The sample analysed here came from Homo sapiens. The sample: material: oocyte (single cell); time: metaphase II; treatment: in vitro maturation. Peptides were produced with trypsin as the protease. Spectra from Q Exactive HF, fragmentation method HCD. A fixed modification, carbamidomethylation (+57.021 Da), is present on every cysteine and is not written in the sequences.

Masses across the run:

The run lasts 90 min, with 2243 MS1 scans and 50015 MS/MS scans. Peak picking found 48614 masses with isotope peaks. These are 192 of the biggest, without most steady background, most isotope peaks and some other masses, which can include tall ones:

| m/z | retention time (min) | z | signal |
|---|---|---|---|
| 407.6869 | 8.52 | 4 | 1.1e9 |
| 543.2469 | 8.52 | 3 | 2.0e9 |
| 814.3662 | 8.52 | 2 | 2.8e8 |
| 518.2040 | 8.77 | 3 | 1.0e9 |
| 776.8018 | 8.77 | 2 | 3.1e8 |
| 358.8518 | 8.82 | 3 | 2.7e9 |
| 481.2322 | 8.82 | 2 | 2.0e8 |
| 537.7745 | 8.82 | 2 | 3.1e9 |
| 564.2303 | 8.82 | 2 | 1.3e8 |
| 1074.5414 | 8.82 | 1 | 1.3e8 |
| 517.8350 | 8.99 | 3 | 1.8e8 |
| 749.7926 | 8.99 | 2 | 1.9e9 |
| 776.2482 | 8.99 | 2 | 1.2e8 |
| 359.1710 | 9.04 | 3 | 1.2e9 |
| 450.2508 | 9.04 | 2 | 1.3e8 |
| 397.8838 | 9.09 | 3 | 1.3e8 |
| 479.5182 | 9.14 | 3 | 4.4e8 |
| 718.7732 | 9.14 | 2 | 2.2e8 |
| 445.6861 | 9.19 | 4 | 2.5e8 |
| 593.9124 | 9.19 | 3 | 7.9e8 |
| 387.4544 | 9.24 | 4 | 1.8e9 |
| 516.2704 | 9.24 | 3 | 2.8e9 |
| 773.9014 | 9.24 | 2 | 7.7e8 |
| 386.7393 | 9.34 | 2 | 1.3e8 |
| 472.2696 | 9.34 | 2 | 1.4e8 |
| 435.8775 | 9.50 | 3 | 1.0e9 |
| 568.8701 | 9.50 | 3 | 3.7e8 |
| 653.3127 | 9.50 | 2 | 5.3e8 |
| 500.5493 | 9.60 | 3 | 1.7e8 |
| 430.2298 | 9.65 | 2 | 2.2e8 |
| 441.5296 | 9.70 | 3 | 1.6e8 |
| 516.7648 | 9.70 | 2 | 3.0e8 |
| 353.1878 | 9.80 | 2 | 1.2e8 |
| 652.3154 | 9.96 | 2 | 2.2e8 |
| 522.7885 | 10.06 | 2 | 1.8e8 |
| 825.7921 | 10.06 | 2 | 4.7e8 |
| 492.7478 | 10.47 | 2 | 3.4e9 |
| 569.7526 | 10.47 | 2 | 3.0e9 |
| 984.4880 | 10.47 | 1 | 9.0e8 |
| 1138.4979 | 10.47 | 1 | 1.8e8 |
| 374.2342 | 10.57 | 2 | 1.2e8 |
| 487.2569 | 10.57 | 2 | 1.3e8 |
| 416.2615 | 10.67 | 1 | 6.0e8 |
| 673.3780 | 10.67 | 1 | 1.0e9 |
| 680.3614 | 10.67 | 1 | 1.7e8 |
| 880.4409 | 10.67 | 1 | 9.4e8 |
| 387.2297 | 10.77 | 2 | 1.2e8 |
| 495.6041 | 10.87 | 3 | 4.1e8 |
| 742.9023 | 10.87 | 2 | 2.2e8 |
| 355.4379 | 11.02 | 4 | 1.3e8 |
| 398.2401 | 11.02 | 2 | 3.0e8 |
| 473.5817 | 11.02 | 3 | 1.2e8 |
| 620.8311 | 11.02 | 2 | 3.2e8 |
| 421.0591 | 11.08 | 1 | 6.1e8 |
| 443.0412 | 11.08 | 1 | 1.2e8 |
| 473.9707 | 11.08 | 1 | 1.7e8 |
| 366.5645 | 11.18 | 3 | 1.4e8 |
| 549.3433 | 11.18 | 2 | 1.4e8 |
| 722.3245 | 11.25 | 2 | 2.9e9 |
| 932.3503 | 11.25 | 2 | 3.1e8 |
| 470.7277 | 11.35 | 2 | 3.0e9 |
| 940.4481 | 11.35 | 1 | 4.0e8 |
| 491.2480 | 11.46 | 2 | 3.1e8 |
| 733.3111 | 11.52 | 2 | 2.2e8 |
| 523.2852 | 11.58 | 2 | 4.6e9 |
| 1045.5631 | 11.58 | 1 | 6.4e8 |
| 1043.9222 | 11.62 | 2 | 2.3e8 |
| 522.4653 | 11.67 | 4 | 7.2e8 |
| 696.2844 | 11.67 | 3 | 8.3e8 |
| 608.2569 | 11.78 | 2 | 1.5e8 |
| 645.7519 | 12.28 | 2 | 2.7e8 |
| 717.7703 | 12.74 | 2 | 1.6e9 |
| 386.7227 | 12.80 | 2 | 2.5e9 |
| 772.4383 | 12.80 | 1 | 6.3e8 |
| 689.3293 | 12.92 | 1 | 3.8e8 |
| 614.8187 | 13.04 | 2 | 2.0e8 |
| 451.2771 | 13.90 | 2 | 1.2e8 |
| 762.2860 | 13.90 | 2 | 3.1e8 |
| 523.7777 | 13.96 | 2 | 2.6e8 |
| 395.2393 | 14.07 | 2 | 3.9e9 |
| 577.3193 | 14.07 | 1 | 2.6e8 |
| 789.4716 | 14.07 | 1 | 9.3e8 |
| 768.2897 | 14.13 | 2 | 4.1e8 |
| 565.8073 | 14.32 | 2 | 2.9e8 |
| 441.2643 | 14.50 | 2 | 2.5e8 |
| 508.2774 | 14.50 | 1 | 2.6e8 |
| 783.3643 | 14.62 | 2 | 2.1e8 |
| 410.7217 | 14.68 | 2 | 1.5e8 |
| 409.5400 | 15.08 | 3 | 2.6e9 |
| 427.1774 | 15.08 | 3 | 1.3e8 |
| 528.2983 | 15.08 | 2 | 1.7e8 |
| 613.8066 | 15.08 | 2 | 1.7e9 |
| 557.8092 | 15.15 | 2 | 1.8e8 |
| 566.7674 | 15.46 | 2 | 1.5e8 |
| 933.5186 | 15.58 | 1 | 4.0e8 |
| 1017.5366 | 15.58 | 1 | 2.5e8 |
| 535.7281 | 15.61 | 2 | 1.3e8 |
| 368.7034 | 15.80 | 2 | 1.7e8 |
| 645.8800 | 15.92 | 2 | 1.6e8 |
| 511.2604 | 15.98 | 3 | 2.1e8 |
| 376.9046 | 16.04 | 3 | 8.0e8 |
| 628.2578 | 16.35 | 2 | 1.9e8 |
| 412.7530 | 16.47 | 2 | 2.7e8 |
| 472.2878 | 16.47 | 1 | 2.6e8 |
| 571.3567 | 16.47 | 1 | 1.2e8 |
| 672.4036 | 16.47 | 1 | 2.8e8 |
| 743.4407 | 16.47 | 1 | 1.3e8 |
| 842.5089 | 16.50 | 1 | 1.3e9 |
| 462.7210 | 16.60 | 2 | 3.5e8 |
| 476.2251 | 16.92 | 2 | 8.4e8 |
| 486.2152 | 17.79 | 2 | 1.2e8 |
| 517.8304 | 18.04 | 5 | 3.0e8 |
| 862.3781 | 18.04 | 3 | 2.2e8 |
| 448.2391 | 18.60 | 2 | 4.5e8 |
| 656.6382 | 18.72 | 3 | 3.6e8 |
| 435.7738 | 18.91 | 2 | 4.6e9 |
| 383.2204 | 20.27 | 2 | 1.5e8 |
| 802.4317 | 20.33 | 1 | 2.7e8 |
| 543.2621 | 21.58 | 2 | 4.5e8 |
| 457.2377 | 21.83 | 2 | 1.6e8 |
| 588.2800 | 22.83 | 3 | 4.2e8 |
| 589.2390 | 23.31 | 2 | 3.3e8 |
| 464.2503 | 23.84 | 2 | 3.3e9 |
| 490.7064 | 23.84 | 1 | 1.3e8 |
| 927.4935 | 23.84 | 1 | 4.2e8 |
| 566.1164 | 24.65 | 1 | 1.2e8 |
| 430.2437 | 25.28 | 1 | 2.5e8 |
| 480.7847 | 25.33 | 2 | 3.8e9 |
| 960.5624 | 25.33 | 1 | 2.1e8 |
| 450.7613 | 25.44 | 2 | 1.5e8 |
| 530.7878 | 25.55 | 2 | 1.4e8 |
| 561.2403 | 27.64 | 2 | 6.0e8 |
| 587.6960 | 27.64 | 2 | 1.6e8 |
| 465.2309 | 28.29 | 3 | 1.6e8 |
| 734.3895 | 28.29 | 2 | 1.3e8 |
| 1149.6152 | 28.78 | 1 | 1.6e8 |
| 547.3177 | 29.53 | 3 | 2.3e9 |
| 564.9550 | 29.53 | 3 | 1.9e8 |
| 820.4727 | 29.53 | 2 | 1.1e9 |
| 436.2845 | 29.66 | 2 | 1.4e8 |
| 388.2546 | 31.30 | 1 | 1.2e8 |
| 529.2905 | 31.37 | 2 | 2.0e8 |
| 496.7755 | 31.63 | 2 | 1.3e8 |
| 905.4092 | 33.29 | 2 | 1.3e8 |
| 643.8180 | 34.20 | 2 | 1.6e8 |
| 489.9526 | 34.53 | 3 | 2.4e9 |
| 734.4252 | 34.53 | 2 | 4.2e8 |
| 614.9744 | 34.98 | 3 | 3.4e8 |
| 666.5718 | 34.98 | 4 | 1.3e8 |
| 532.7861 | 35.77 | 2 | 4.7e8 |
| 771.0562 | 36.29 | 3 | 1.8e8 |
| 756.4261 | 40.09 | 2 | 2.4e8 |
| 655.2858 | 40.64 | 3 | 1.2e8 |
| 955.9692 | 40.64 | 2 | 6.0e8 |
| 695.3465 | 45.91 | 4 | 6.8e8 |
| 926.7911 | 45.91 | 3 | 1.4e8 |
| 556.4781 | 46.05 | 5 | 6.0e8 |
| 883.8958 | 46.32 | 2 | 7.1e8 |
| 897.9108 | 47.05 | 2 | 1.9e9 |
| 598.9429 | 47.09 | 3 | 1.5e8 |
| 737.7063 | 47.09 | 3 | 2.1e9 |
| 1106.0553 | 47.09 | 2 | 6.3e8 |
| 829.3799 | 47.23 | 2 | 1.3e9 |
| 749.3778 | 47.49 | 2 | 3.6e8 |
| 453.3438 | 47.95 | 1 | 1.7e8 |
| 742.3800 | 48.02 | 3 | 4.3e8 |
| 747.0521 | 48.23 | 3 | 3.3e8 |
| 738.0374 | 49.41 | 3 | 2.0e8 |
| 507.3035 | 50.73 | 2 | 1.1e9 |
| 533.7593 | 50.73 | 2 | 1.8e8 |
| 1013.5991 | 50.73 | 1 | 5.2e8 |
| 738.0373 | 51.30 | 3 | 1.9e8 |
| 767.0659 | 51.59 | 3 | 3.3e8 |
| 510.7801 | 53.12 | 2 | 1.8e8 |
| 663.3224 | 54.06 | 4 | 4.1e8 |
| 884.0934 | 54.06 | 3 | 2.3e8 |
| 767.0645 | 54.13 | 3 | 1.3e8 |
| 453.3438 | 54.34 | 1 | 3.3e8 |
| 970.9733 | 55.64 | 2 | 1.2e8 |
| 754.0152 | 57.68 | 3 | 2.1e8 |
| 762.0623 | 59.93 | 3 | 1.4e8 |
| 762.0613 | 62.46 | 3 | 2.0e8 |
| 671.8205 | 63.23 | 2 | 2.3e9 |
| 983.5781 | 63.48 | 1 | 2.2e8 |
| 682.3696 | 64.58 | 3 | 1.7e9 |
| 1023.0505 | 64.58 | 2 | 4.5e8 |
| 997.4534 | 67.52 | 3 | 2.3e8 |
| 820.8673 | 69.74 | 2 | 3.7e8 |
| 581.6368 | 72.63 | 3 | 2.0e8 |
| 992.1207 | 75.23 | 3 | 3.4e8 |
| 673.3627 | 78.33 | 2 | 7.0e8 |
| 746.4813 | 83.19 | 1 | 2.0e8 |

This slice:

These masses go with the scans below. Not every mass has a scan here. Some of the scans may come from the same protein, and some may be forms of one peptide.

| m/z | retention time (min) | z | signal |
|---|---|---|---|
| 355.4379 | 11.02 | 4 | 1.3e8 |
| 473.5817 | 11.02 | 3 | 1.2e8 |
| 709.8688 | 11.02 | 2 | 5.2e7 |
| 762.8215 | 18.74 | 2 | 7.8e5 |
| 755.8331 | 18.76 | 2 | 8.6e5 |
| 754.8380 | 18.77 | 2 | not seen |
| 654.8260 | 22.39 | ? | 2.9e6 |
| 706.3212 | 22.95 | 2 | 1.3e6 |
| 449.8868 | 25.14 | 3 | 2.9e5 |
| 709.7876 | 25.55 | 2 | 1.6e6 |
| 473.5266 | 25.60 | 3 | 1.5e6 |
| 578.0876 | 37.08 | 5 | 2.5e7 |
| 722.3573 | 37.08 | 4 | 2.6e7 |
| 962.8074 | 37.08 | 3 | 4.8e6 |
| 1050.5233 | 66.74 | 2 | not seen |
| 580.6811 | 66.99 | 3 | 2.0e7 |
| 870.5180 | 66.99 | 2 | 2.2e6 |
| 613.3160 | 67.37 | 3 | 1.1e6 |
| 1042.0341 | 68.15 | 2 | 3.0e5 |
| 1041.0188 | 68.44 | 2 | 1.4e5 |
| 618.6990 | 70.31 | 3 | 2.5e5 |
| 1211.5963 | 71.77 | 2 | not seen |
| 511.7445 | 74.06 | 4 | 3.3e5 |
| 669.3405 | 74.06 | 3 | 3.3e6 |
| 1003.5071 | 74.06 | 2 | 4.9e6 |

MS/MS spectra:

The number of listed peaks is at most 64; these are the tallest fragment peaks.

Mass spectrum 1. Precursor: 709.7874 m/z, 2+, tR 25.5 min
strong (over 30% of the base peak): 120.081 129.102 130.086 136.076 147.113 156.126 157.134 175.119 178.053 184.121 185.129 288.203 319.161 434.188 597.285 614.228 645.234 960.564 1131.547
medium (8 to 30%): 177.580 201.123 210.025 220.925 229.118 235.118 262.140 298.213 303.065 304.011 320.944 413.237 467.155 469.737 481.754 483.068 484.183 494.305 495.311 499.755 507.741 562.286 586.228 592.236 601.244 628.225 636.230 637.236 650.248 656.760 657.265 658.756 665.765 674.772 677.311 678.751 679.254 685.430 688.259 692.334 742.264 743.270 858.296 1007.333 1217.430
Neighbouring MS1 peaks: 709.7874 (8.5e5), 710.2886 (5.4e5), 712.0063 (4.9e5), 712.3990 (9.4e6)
Peptide call: ALLDFEDKDGDK + an iron(III) ion in place of three protons (+52.911 Da) (site open) (0.90)
From: Major vault protein (MVP, Q14764)
Fragment assignments: 147.11 is y1+ +K, 262.14 is y2+ +D, 319.16 is y3+ +G, 434.19 is y4+ +D, 562.29 is y5+ +K, 677.31 is y6+ +D, 185.13 is b2+ +AL, 298.21 is b3+ +L, 742.26 is b6+ +D(+52.91)FE, 129.10 is y1-H2O+, 130.09 is y1-NH3+, 628.23 is b11-NH3++, 157.13 is a2+, 120.08 is imm(F)

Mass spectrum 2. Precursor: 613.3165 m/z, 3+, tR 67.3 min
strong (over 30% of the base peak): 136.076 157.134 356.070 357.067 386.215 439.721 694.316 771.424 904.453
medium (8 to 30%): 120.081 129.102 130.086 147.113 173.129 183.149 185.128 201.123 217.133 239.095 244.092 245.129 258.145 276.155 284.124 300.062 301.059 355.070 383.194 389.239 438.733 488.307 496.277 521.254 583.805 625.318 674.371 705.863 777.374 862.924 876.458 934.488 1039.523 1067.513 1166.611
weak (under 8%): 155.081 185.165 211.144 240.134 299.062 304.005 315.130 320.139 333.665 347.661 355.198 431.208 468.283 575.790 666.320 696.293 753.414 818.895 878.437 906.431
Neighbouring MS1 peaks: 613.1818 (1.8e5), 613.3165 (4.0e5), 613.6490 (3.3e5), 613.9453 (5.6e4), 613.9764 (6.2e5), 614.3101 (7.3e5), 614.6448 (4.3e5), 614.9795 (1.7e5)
Peptide call: no peptide assigned

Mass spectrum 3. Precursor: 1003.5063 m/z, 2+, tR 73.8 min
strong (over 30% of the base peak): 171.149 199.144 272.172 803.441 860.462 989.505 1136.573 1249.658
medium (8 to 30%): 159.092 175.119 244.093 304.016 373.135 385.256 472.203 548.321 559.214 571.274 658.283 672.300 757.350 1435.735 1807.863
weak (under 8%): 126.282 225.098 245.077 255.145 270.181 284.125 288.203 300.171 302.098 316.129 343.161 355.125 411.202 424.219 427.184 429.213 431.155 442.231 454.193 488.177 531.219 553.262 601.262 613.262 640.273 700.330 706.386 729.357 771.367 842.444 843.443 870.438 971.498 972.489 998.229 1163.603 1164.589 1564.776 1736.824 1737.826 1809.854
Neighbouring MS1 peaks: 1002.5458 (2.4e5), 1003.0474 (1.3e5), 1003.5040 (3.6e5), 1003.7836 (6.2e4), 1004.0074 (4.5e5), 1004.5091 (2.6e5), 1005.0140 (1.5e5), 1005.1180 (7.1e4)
Peptide call: VVAGDEWLFEGPGTYIPR (0.99)
From: Major vault protein (MVP, Q14764)
Fragment assignments: 175.12 is y1+ +R, 272.17 is y2+ +P, 385.26 is y3+ +I, 548.32 is y4+ +Y, 706.39 is y6+ +GT, 803.44 is y7+ +P, 860.46 is y8+ +G, 989.51 is y9+ +E, 1136.57 is y10+ +F, 1249.66 is y11+ +L, 1435.74 is y12+ +W, 1564.78 is y13+ +E, 1736.82 is y15+ +GD, 1807.86 is y16+ +A, 199.14 is b2+ +VV, 270.18 is b3+ +A, 442.23 is b5+ +GD, 571.27 is b6+ +E, 757.35 is b7+ +W, 870.44 is b8+ +L, 255.15 is y2-NH3+, 842.44 is y8-H2O+, 843.44 is y8-NH3+, 971.50 is y9-H2O+, 424.22 is b5-H2O+, 553.26 is b6-H2O+, 171.15 is a2+, 729.36 is a7+, 244.09 is internal AGD, 245.08 is internal DE, 284.13 is internal EGP, 300.17 is internal WL, 302.10 is internal GDE, 316.13 is internal EW, 343.16 is internal VAGD, 373.14 is internal AGDE, 411.20 is internal EWL-H2O, 429.21 is internal EWL, 431.16 is internal DEW, 488.18 is internal GDEW, 159.09 is imm(W), 1737.83 is y15+ M+1

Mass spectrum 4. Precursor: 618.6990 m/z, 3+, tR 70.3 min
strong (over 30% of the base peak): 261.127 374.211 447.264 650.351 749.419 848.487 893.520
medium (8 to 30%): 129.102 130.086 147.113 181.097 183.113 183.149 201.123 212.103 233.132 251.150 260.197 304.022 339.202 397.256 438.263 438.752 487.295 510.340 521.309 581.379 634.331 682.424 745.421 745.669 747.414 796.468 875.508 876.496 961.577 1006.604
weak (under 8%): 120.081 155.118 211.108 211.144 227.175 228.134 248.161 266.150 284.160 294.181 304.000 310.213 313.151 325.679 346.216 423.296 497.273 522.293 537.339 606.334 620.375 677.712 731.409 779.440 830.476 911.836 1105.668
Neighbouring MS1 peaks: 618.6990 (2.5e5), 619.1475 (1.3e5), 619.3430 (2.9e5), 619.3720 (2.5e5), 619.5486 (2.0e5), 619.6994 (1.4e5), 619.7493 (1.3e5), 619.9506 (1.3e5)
Peptide call: D(-18.01)ITPLQVVLPNTALHLK (0.80); or DIT(-18.01)PLQVVLPNTALHLK (0.10); or something else (0.10)
From: Major vault protein (MVP, Q14764)
Fragment assignments, assuming the first: 147.11 is y1+ +K, 260.20 is y2+ +L, 397.26 is y3+ +H, 510.34 is y4+ +L, 581.38 is y5+ +A, 682.42 is y6+ +T, 796.47 is y7+ +N, 893.52 is y8+ +P, 447.26 is y8++, 1006.60 is y9+ +L, 1105.67 is y10+ +V, 211.11 is b2+ +D(-18.01)I, 522.29 is b5+ +TPL, 650.35 is b6+ +Q, 749.42 is b7+ +V, 848.49 is b8+ +V, 961.58 is b9+ +L, 129.10 is y1-H2O+, 130.09 is y1-NH3+, 779.44 is y7-NH3+, 875.51 is y8-H2O+, 876.50 is y8-NH3+, 438.26 is y8-H2O++, 438.75 is y8-NH3++, 731.41 is b7-H2O+, 830.48 is b8-H2O+, 183.11 is a2+, 284.16 is a3+, 183.15 is internal PL-CO, 211.14 is internal PL, 212.10 is internal PN, 228.13 is internal QV, 251.15 is internal LH, 310.21 is internal VLP, 313.15 is internal PNT, 339.20 is internal PLQ, 497.27 is internal PNTAL, 537.34 is internal PLQVV, 634.33 is internal PNTALH

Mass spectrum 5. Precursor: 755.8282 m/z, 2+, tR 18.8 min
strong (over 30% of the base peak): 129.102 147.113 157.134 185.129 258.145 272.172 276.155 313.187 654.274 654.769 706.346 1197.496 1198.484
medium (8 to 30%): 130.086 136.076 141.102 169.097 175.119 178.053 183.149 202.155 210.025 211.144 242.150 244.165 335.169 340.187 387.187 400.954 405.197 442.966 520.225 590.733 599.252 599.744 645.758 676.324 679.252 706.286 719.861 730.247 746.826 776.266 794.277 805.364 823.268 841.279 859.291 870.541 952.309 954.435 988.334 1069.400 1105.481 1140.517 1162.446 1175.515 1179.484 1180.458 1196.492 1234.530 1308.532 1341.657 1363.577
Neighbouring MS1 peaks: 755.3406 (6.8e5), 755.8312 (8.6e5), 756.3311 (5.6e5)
Peptide call: ALQPLEEGEDEEK, carrying an aluminium ion in place of three protons (+23.958 Da) at an undetermined site (0.90)
From: Major vault protein (MVP, Q14764)
Fragment assignments: 147.11 is y1+ +K, 276.16 is y2+ +E, 405.20 is y3+ +E, 520.23 is y4+ +D, 706.29 is y6+ +GE, 988.33 is y8+ +E(+23.96)E, 599.74 is y10++ +PL, 185.13 is b2+ +AL, 313.19 is b3+ +Q, 676.32 is b6+ +PLE(+23.96), 805.36 is b7+ +E, 129.10 is y1-H2O+, 130.09 is y1-NH3+, 258.15 is y2-H2O+, 387.19 is y3-H2O+, 1180.46 is y10-H2O+, 590.73 is y10-H2O++, 157.13 is a2+, 746.83 is parent-H2O++, 183.15 is internal PL-CO, 211.14 is internal PL, 242.15 is internal LQ, 679.25 is internal PLE(+23.96)EGE

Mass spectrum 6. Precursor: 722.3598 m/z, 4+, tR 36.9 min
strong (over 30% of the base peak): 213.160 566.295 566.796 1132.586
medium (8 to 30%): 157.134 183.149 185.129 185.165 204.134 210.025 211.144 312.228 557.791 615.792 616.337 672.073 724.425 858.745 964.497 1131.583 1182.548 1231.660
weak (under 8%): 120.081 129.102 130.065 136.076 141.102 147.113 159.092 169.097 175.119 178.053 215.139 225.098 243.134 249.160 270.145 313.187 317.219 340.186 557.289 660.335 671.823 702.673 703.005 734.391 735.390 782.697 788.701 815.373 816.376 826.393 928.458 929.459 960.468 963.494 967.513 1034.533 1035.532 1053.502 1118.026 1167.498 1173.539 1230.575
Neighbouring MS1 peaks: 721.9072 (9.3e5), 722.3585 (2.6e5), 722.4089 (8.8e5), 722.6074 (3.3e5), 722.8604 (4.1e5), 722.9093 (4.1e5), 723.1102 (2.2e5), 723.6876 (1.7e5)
Peptide call: ALQPLEEGEDEEKVSHQAGDHWLIR (0.90)
From: Major vault protein (MVP, Q14764)
Fragment assignments: 175.12 is y1+ +R, 724.43 is y5+, 967.51 is y8+ +AGD, 660.34 is y11++ +SHQ, 1053.50 is y18++, 702.67 is y18+++, 1118.03 is y19++ +E, 1182.55 is y20++ +E, 788.70 is y20+++, 826.39 is y21+++ +L, 858.75 is y22+++ +P, 185.13 is b2+ +AL, 313.19 is b3+ +Q, 1173.54 is y20-H2O++, 1230.58 is y21-NH3++, 157.13 is a2+, 159.09 is imm(W), 703.01 is y18+++ M+1

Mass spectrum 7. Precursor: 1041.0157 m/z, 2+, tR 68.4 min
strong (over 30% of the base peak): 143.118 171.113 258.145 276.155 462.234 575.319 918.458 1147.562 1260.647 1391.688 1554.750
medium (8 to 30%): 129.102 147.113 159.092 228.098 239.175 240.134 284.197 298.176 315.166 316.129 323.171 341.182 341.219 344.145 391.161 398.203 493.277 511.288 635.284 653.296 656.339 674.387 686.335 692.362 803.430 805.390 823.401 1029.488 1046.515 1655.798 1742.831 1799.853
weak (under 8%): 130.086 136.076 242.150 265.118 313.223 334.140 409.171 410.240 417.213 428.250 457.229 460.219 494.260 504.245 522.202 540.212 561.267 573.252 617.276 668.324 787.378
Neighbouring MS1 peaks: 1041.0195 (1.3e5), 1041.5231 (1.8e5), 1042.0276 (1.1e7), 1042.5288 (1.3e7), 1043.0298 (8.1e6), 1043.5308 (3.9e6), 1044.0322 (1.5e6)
Peptide call: AVIGST(-18.01)YM(+15.99)LTQDEVLWEK (0.85); or AVIGS(-18.01)TYM(+15.99)LTQDEVLWEK (0.05)
From: Major vault protein (MVP, Q14764)
Fragment assignments, assuming the first: 147.11 is y1+ +K, 276.16 is y2+ +E, 462.23 is y3+ +W, 575.32 is y4+ +L, 674.39 is y5+ +V, 803.43 is y6+ +E, 918.46 is y7+ +D, 1046.52 is y8+ +Q, 1147.56 is y9+ +T, 1260.65 is y10+ +L, 171.11 is b2+ +AV, 284.20 is b3+ +I, 341.22 is b4+ +G, 428.25 is b5+ +S, 511.29 is b6+ +T(-18.01), 129.10 is y1-H2O+, 130.09 is y1-NH3+, 258.15 is y2-H2O+, 1029.49 is y8-NH3+, 410.24 is b5-H2O+, 493.28 is b6-H2O+, 656.34 is b7-H2O+, 143.12 is a2+, 313.22 is a4+, 228.10 is internal GST(-18.01), 316.13 is internal WE, 334.14 is internal ST(-18.01)Y, 341.18 is internal IGST(-18.01), 344.15 is internal DEV, 391.16 is internal GST(-18.01)Y, 457.23 is internal DEVL, 136.08 is imm(Y), 159.09 is imm(W)

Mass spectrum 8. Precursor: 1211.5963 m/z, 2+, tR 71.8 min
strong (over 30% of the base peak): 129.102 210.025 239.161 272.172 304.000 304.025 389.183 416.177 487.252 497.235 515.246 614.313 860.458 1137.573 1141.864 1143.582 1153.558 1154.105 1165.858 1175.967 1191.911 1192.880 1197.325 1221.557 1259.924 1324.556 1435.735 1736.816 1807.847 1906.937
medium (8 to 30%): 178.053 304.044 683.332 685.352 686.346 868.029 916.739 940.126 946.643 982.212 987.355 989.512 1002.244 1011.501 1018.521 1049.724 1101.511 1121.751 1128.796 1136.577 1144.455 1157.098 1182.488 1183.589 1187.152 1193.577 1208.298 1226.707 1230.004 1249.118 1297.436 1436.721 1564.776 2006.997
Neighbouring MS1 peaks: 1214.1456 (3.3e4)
Peptide call: DGDKVVAGDEWLFEGPGTYIPR at M+1 (0.99)
From: Major vault protein (MVP, Q14764)
Fragment assignments: 272.17 is y2+ +PR, 860.46 is y8+, 989.51 is y9+ +E, 1136.58 is y10+ +F, 1435.74 is y12+ +WL, 1564.78 is y13+ +E, 1736.82 is y15+ +GD, 1807.85 is y16+ +A, 1906.94 is y17+ +V, 1153.56 is y21++, 416.18 is b4+, 515.25 is b5+ +V, 614.31 is b6+ +V, 685.35 is b7+ +A, 497.24 is b5-H2O+, 487.25 is a5+, 1137.57 is y10+ M+1

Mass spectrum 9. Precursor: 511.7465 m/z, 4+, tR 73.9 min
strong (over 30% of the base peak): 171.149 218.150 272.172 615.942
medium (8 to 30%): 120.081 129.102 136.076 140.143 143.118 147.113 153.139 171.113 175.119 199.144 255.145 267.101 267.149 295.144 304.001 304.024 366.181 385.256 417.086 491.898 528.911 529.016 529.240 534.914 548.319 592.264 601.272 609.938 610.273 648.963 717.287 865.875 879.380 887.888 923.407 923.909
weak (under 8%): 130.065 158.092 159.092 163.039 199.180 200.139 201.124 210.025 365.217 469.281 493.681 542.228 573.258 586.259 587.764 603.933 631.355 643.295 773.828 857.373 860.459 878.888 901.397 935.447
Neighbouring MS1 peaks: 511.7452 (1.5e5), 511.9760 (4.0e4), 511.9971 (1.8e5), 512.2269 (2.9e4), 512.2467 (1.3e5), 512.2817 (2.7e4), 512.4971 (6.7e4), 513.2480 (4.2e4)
Peptide call: VVAGDEWLFEGPGTYIPR, carrying a potassium ion in place of a proton (+37.956 Da) at an undetermined site (0.40); or something else (0.60)
From: Major vault protein (MVP, Q14764), if the peptide is right
Fragment assignments: 175.12 is y1+ +R, 272.17 is y2+ +P, 385.26 is y3+ +I, 548.32 is y4+ +Y, 860.46 is y8+, 587.76 is y10++ +FE(+37.96), 887.89 is y15++, 923.41 is y16++ +A, 199.14 is b2+ +VV, 158.09 is y1-NH3+, 255.15 is y2-NH3+, 631.36 is y5-H2O+, 878.89 is y15-H2O++, 879.38 is y15-NH3++, 171.15 is a2+, 120.08 is imm(F), 136.08 is imm(Y), 159.09 is imm(W), 923.91 is y16++ M+1

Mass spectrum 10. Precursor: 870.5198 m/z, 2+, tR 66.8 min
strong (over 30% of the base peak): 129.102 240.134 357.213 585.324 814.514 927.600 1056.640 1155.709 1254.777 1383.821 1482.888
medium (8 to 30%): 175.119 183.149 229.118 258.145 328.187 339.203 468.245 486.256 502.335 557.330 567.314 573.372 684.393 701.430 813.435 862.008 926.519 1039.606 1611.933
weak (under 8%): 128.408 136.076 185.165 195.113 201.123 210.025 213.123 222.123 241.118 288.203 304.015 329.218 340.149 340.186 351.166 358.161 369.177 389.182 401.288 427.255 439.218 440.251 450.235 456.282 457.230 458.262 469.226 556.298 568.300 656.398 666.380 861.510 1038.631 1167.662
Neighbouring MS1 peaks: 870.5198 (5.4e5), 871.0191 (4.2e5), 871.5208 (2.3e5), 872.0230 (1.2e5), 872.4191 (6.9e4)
Peptide call: KEVEVVEIIQATIIR (0.99)
From: Major vault protein (MVP, Q14764)
Fragment assignments: 175.12 is y1+ +R, 288.20 is y2+ +I, 401.29 is y3+ +I, 502.34 is y4+ +T, 573.37 is y5+ +A, 701.43 is y6+ +Q, 814.51 is y7+ +I, 927.60 is y8+ +I, 1056.64 is y9+ +E, 1155.71 is y10+ +V, 1254.78 is y11+ +V, 1383.82 is y12+ +E, 1482.89 is y13+ +V, 1611.93 is y14+ +E, 258.15 is b2+ +KE, 357.21 is b3+ +V, 486.26 is b4+ +E, 585.32 is b5+ +V, 684.39 is b6+ +V, 813.44 is b7+ +E, 926.52 is b8+ +I, 1039.61 is b9+ +I, 1167.66 is b10+ +Q, 1038.63 is y9-H2O+, 240.13 is b2-H2O+, 241.12 is b2-NH3+, 339.20 is b3-H2O+, 340.19 is b3-NH3+, 468.25 is b4-H2O+, 469.23 is b4-NH3+, 567.31 is b5-H2O+, 568.30 is b5-NH3+, 666.38 is b6-H2O+, 329.22 is a3+, 458.26 is a4+, 557.33 is a5+, 656.40 is a6+, 861.51 is parent-H2O++, 862.01 is parent-NH3++, 201.12 is internal EV-CO, 229.12 is internal EV, 328.19 is internal VEV, 340.15 is internal EVE-H2O, 358.16 is internal EVE, 427.26 is internal VEVV, 457.23 is internal EVEV

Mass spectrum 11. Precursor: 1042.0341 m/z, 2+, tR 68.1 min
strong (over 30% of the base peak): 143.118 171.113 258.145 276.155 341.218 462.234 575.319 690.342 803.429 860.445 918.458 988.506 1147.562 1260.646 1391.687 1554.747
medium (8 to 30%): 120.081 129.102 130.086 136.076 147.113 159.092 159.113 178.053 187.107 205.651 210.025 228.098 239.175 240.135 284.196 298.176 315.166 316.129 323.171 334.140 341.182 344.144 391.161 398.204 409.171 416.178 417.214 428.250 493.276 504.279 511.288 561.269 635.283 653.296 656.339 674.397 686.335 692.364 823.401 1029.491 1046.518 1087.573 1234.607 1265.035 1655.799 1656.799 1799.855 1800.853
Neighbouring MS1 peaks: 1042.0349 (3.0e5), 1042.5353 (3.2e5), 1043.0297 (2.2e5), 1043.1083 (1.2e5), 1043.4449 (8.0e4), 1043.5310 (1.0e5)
Against scan 7, this peptide measures about 2.04 Da heavier. The peaks in common include scan 7's y2+, y3+, y4+, y6+, y7+, y8+, y9+ and y10+.
Peptide call: AVIGSTYMLTQDEVLWEK (0.90)
From: Major vault protein (MVP, Q14764)
Fragment assignments: 147.11 is y1+ +K, 276.16 is y2+ +E, 462.23 is y3+ +W, 575.32 is y4+ +L, 803.43 is y6+ +EV, 918.46 is y7+ +D, 1046.52 is y8+ +Q, 1147.56 is y9+ +T, 1260.65 is y10+ +L, 1391.69 is y11+ +M, 1554.75 is y12+ +Y, 1655.80 is y13+ +T, 1799.86 is y15+ +GS, 171.11 is b2+ +AV, 284.20 is b3+ +I, 341.22 is b4+ +G, 428.25 is b5+ +S, 692.36 is b7+ +TY, 823.40 is b8+ +M, 129.10 is y1-H2O+, 130.09 is y1-NH3+, 258.15 is y2-H2O+, 1029.49 is y8-NH3+, 511.29 is b6-H2O+, 143.12 is a2+, 316.13 is internal WE, 344.14 is internal DEV, 409.17 is internal GSTY, 136.08 is imm(Y), 159.09 is imm(W), 1656.80 is y13+ M+1, 1800.85 is y15+ M+1

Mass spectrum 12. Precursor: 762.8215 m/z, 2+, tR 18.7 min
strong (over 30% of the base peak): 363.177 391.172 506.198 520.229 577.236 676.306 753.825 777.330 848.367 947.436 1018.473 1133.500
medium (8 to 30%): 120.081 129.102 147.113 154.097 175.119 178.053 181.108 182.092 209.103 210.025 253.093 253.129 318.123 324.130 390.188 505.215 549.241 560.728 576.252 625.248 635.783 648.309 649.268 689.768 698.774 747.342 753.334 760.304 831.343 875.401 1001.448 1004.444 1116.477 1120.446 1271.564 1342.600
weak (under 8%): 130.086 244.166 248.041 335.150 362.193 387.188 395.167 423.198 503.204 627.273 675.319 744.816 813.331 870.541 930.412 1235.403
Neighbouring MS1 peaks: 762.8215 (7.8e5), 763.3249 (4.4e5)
Peptide call: ALQPLEEGEDEEK plus a calcium ion in place of two protons (+37.947 Da), site not determined (0.40); or something else (0.60)
From: Major vault protein (MVP, Q14764), if the peptide is right
Fragment assignments: 147.11 is y1+ +K, 520.23 is y4+ +DEE, 649.27 is y5+ +E, 1120.45 is b10+, 129.10 is y1-H2O+, 130.09 is y1-NH3+, 387.19 is y3-H2O+, 503.20 is y4-NH3+, 753.83 is parent-H2O++

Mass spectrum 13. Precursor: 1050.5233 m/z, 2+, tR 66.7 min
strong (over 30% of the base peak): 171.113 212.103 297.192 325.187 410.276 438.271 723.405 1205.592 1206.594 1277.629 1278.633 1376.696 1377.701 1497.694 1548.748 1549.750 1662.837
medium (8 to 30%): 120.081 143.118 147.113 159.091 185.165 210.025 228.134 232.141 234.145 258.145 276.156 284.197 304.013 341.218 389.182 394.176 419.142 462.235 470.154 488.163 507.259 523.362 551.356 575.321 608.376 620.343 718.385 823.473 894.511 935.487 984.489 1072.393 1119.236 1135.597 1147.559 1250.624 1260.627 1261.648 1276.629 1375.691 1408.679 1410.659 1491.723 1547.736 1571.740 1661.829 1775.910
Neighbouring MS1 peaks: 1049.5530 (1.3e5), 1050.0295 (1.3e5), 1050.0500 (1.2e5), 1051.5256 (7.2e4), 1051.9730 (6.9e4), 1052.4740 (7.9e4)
Peptide call: AVIGSTYM(+15.99)LTQDEVLWEK at M+1 (0.80); or AVIGSTYM(+15.99)LTQ(+0.98)DEVLWEK (0.05); or something else (0.15)
From: Major vault protein (MVP, Q14764)
Fragment assignments, assuming the first: 147.11 is y1+ +K, 276.16 is y2+ +E, 462.24 is y3+ +W, 575.32 is y4+ +L, 1147.56 is y9+, 171.11 is b2+ +AV, 284.20 is b3+ +I, 341.22 is b4+ +G, 258.15 is y2-H2O+, 143.12 is a2+, 159.09 is imm(W)

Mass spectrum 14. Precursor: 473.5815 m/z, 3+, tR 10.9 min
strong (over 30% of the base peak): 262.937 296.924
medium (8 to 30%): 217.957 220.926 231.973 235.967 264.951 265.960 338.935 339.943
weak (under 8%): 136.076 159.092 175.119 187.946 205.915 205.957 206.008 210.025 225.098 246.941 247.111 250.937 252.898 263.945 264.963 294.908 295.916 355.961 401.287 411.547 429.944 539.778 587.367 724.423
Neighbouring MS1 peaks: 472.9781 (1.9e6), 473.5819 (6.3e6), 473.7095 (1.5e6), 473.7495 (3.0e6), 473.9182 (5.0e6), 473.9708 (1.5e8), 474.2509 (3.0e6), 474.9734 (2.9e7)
Peptide call: VSHQAGDHWLIR (0.90)
From: Major vault protein (MVP, Q14764)
Fragment assignments: 175.12 is y1+ +R, 401.29 is y3+ +LI, 587.37 is y4+ +W, 724.42 is y5+ +H, 411.55 is y10+++, 539.78 is y9-NH3++, 159.09 is imm(W)

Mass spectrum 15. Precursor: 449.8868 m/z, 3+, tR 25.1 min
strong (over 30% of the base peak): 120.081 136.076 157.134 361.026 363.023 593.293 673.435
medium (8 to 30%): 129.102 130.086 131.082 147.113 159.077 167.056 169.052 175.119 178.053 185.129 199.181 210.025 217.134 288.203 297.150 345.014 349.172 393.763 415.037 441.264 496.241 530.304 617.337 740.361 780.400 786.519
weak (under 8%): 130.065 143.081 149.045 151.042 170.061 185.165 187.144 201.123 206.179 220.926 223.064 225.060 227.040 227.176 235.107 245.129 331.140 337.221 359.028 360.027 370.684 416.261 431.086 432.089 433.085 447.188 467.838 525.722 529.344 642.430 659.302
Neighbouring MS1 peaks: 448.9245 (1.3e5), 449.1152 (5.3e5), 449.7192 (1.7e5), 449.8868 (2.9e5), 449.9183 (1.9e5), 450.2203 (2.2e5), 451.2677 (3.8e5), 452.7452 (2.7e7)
Peptide call: ALLDFEDKD(-18.01)GDK (0.10); or ALLDFED(-18.01)KDGDK (0.10); or ALLDFEDKDGD(-18.01)K (0.10); or something else (0.70)
From: Major vault protein (MVP, Q14764), if the peptide is right
Fragment assignments, assuming the first: 147.11 is y1+ +K, 659.30 is y6+, 525.72 is y9++ +DFE, 185.13 is b2+ +AL, 129.10 is y1-H2O+, 130.09 is y1-NH3+, 157.13 is a2+, 120.08 is imm(F)

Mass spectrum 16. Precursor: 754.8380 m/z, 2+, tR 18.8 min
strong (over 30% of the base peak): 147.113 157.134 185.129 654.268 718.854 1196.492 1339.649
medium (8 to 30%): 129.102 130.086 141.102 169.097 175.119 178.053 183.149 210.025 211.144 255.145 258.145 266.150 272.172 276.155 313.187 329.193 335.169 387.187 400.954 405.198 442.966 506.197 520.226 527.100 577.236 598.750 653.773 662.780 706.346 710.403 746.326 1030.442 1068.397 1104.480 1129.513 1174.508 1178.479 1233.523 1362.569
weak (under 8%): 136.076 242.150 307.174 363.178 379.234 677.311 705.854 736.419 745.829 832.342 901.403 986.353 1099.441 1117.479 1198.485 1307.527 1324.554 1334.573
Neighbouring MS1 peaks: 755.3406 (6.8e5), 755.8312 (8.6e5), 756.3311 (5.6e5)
Compared with scan 5, this peptide measures about 1.98 Da lighter. Shared peaks include that scan's b2+, b3+, y1+, y2+, y3+ and y4+. Shifted by that mass, divided by the ion's charge: that scan's y8+ to 986.35, y10++ to 598.75.
Peptide call: ALQPLEEGEDEEK with a sodium ion in place of a proton (+21.982 Da); the site is not settled (0.90)
From: Major vault protein (MVP, Q14764)
Fragment assignments: 147.11 is y1+ +K, 276.16 is y2+ +E, 405.20 is y3+ +E, 520.23 is y4+ +D, 986.35 is y8+, 1099.44 is y9+ +L, 1196.49 is y10+ +P, 598.75 is y10++, 1324.55 is y11+ +Q, 662.78 is y11++, 185.13 is b2+ +AL, 313.19 is b3+ +Q, 1104.48 is b10+, 1233.52 is b11+ +E, 1362.57 is b12+ +E, 129.10 is y1-H2O+, 130.09 is y1-NH3+, 258.15 is y2-H2O+, 387.19 is y3-H2O+, 1178.48 is y10-H2O+, 1307.53 is y11-NH3+, 653.77 is y11-H2O++, 654.27 is y11-NH3++, 157.13 is a2+, 1334.57 is a12+, 745.83 is parent-H2O++, 746.33 is parent-NH3++, 183.15 is internal PL-CO, 211.14 is internal PL, 242.15 is internal LQ

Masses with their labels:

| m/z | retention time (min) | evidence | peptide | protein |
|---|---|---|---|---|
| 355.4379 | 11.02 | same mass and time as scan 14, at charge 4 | VSHQAGDHWLIR | MVP |
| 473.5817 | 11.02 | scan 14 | VSHQAGDHWLIR | MVP |
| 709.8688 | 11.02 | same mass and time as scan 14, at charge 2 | VSHQAGDHWLIR | MVP |
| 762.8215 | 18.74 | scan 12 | ALQPLEEGEDEEK with a calcium ion in place of two protons (+37.947 Da); the site is not settled (only a guess) | MVP, if the peptide is right |
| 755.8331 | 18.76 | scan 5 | ALQPLEEGEDEEK with an aluminium ion in place of three protons (+23.958 Da); the site is not settled | MVP |
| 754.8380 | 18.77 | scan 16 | ALQPLEEGEDEEK with a sodium ion in place of a proton (+21.982 Da); the site is not settled | MVP |
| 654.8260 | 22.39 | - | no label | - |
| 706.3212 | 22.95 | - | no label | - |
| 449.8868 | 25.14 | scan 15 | ALLDFEDKD(-18.01)GDK (only a guess) | MVP, if the peptide is right |
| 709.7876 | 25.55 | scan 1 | ALLDFEDKDGDK + an iron(III) ion in place of three protons (+52.911 Da) (site open) | MVP |
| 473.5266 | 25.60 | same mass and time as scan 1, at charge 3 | ALLDFEDKDGDK, carrying an iron(III) ion in place of three protons (+52.911 Da) at an undetermined site | MVP |
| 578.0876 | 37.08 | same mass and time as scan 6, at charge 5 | ALQPLEEGEDEEKVSHQAGDHWLIR | MVP |
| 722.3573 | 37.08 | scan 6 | ALQPLEEGEDEEKVSHQAGDHWLIR | MVP |
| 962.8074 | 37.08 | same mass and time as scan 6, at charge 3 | ALQPLEEGEDEEKVSHQAGDHWLIR | MVP |
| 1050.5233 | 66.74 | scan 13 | AVIGSTYM(+15.99)LTQDEVLWEK at M+1 (uncertain) | MVP |
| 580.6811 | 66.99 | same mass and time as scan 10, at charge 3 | KEVEVVEIIQATIIR | MVP |
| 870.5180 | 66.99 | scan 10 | KEVEVVEIIQATIIR | MVP |
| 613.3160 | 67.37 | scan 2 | no label | - |
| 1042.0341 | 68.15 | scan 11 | AVIGSTYMLTQDEVLWEK | MVP |
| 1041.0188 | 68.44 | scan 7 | AVIGST(-18.01)YM(+15.99)LTQDEVLWEK (site uncertain) | MVP |
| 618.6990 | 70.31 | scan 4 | D(-18.01)ITPLQVVLPNTALHLK (site uncertain) | MVP |
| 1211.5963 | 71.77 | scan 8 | DGDKVVAGDEWLFEGPGTYIPR at M+1 | MVP |
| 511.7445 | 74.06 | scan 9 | VVAGDEWLFEGPGTYIPR with a potassium ion in place of a proton (+37.956 Da) (unlocalised) (only a guess) | MVP, if the peptide is right |
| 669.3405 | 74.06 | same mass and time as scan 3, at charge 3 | VVAGDEWLFEGPGTYIPR | MVP |
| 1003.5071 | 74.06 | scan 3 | VVAGDEWLFEGPGTYIPR | MVP |

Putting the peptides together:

- Scans 1, 3, 4, 5, 6, 7, 8, 10, 11, 13, 14 and 16: 9 peptides of Major vault protein (MVP, Q14764). These scans cover residues 108-169, 336-360 and 400-417 of its 893 residues. Scans 9, 12 and 15 may belong here too.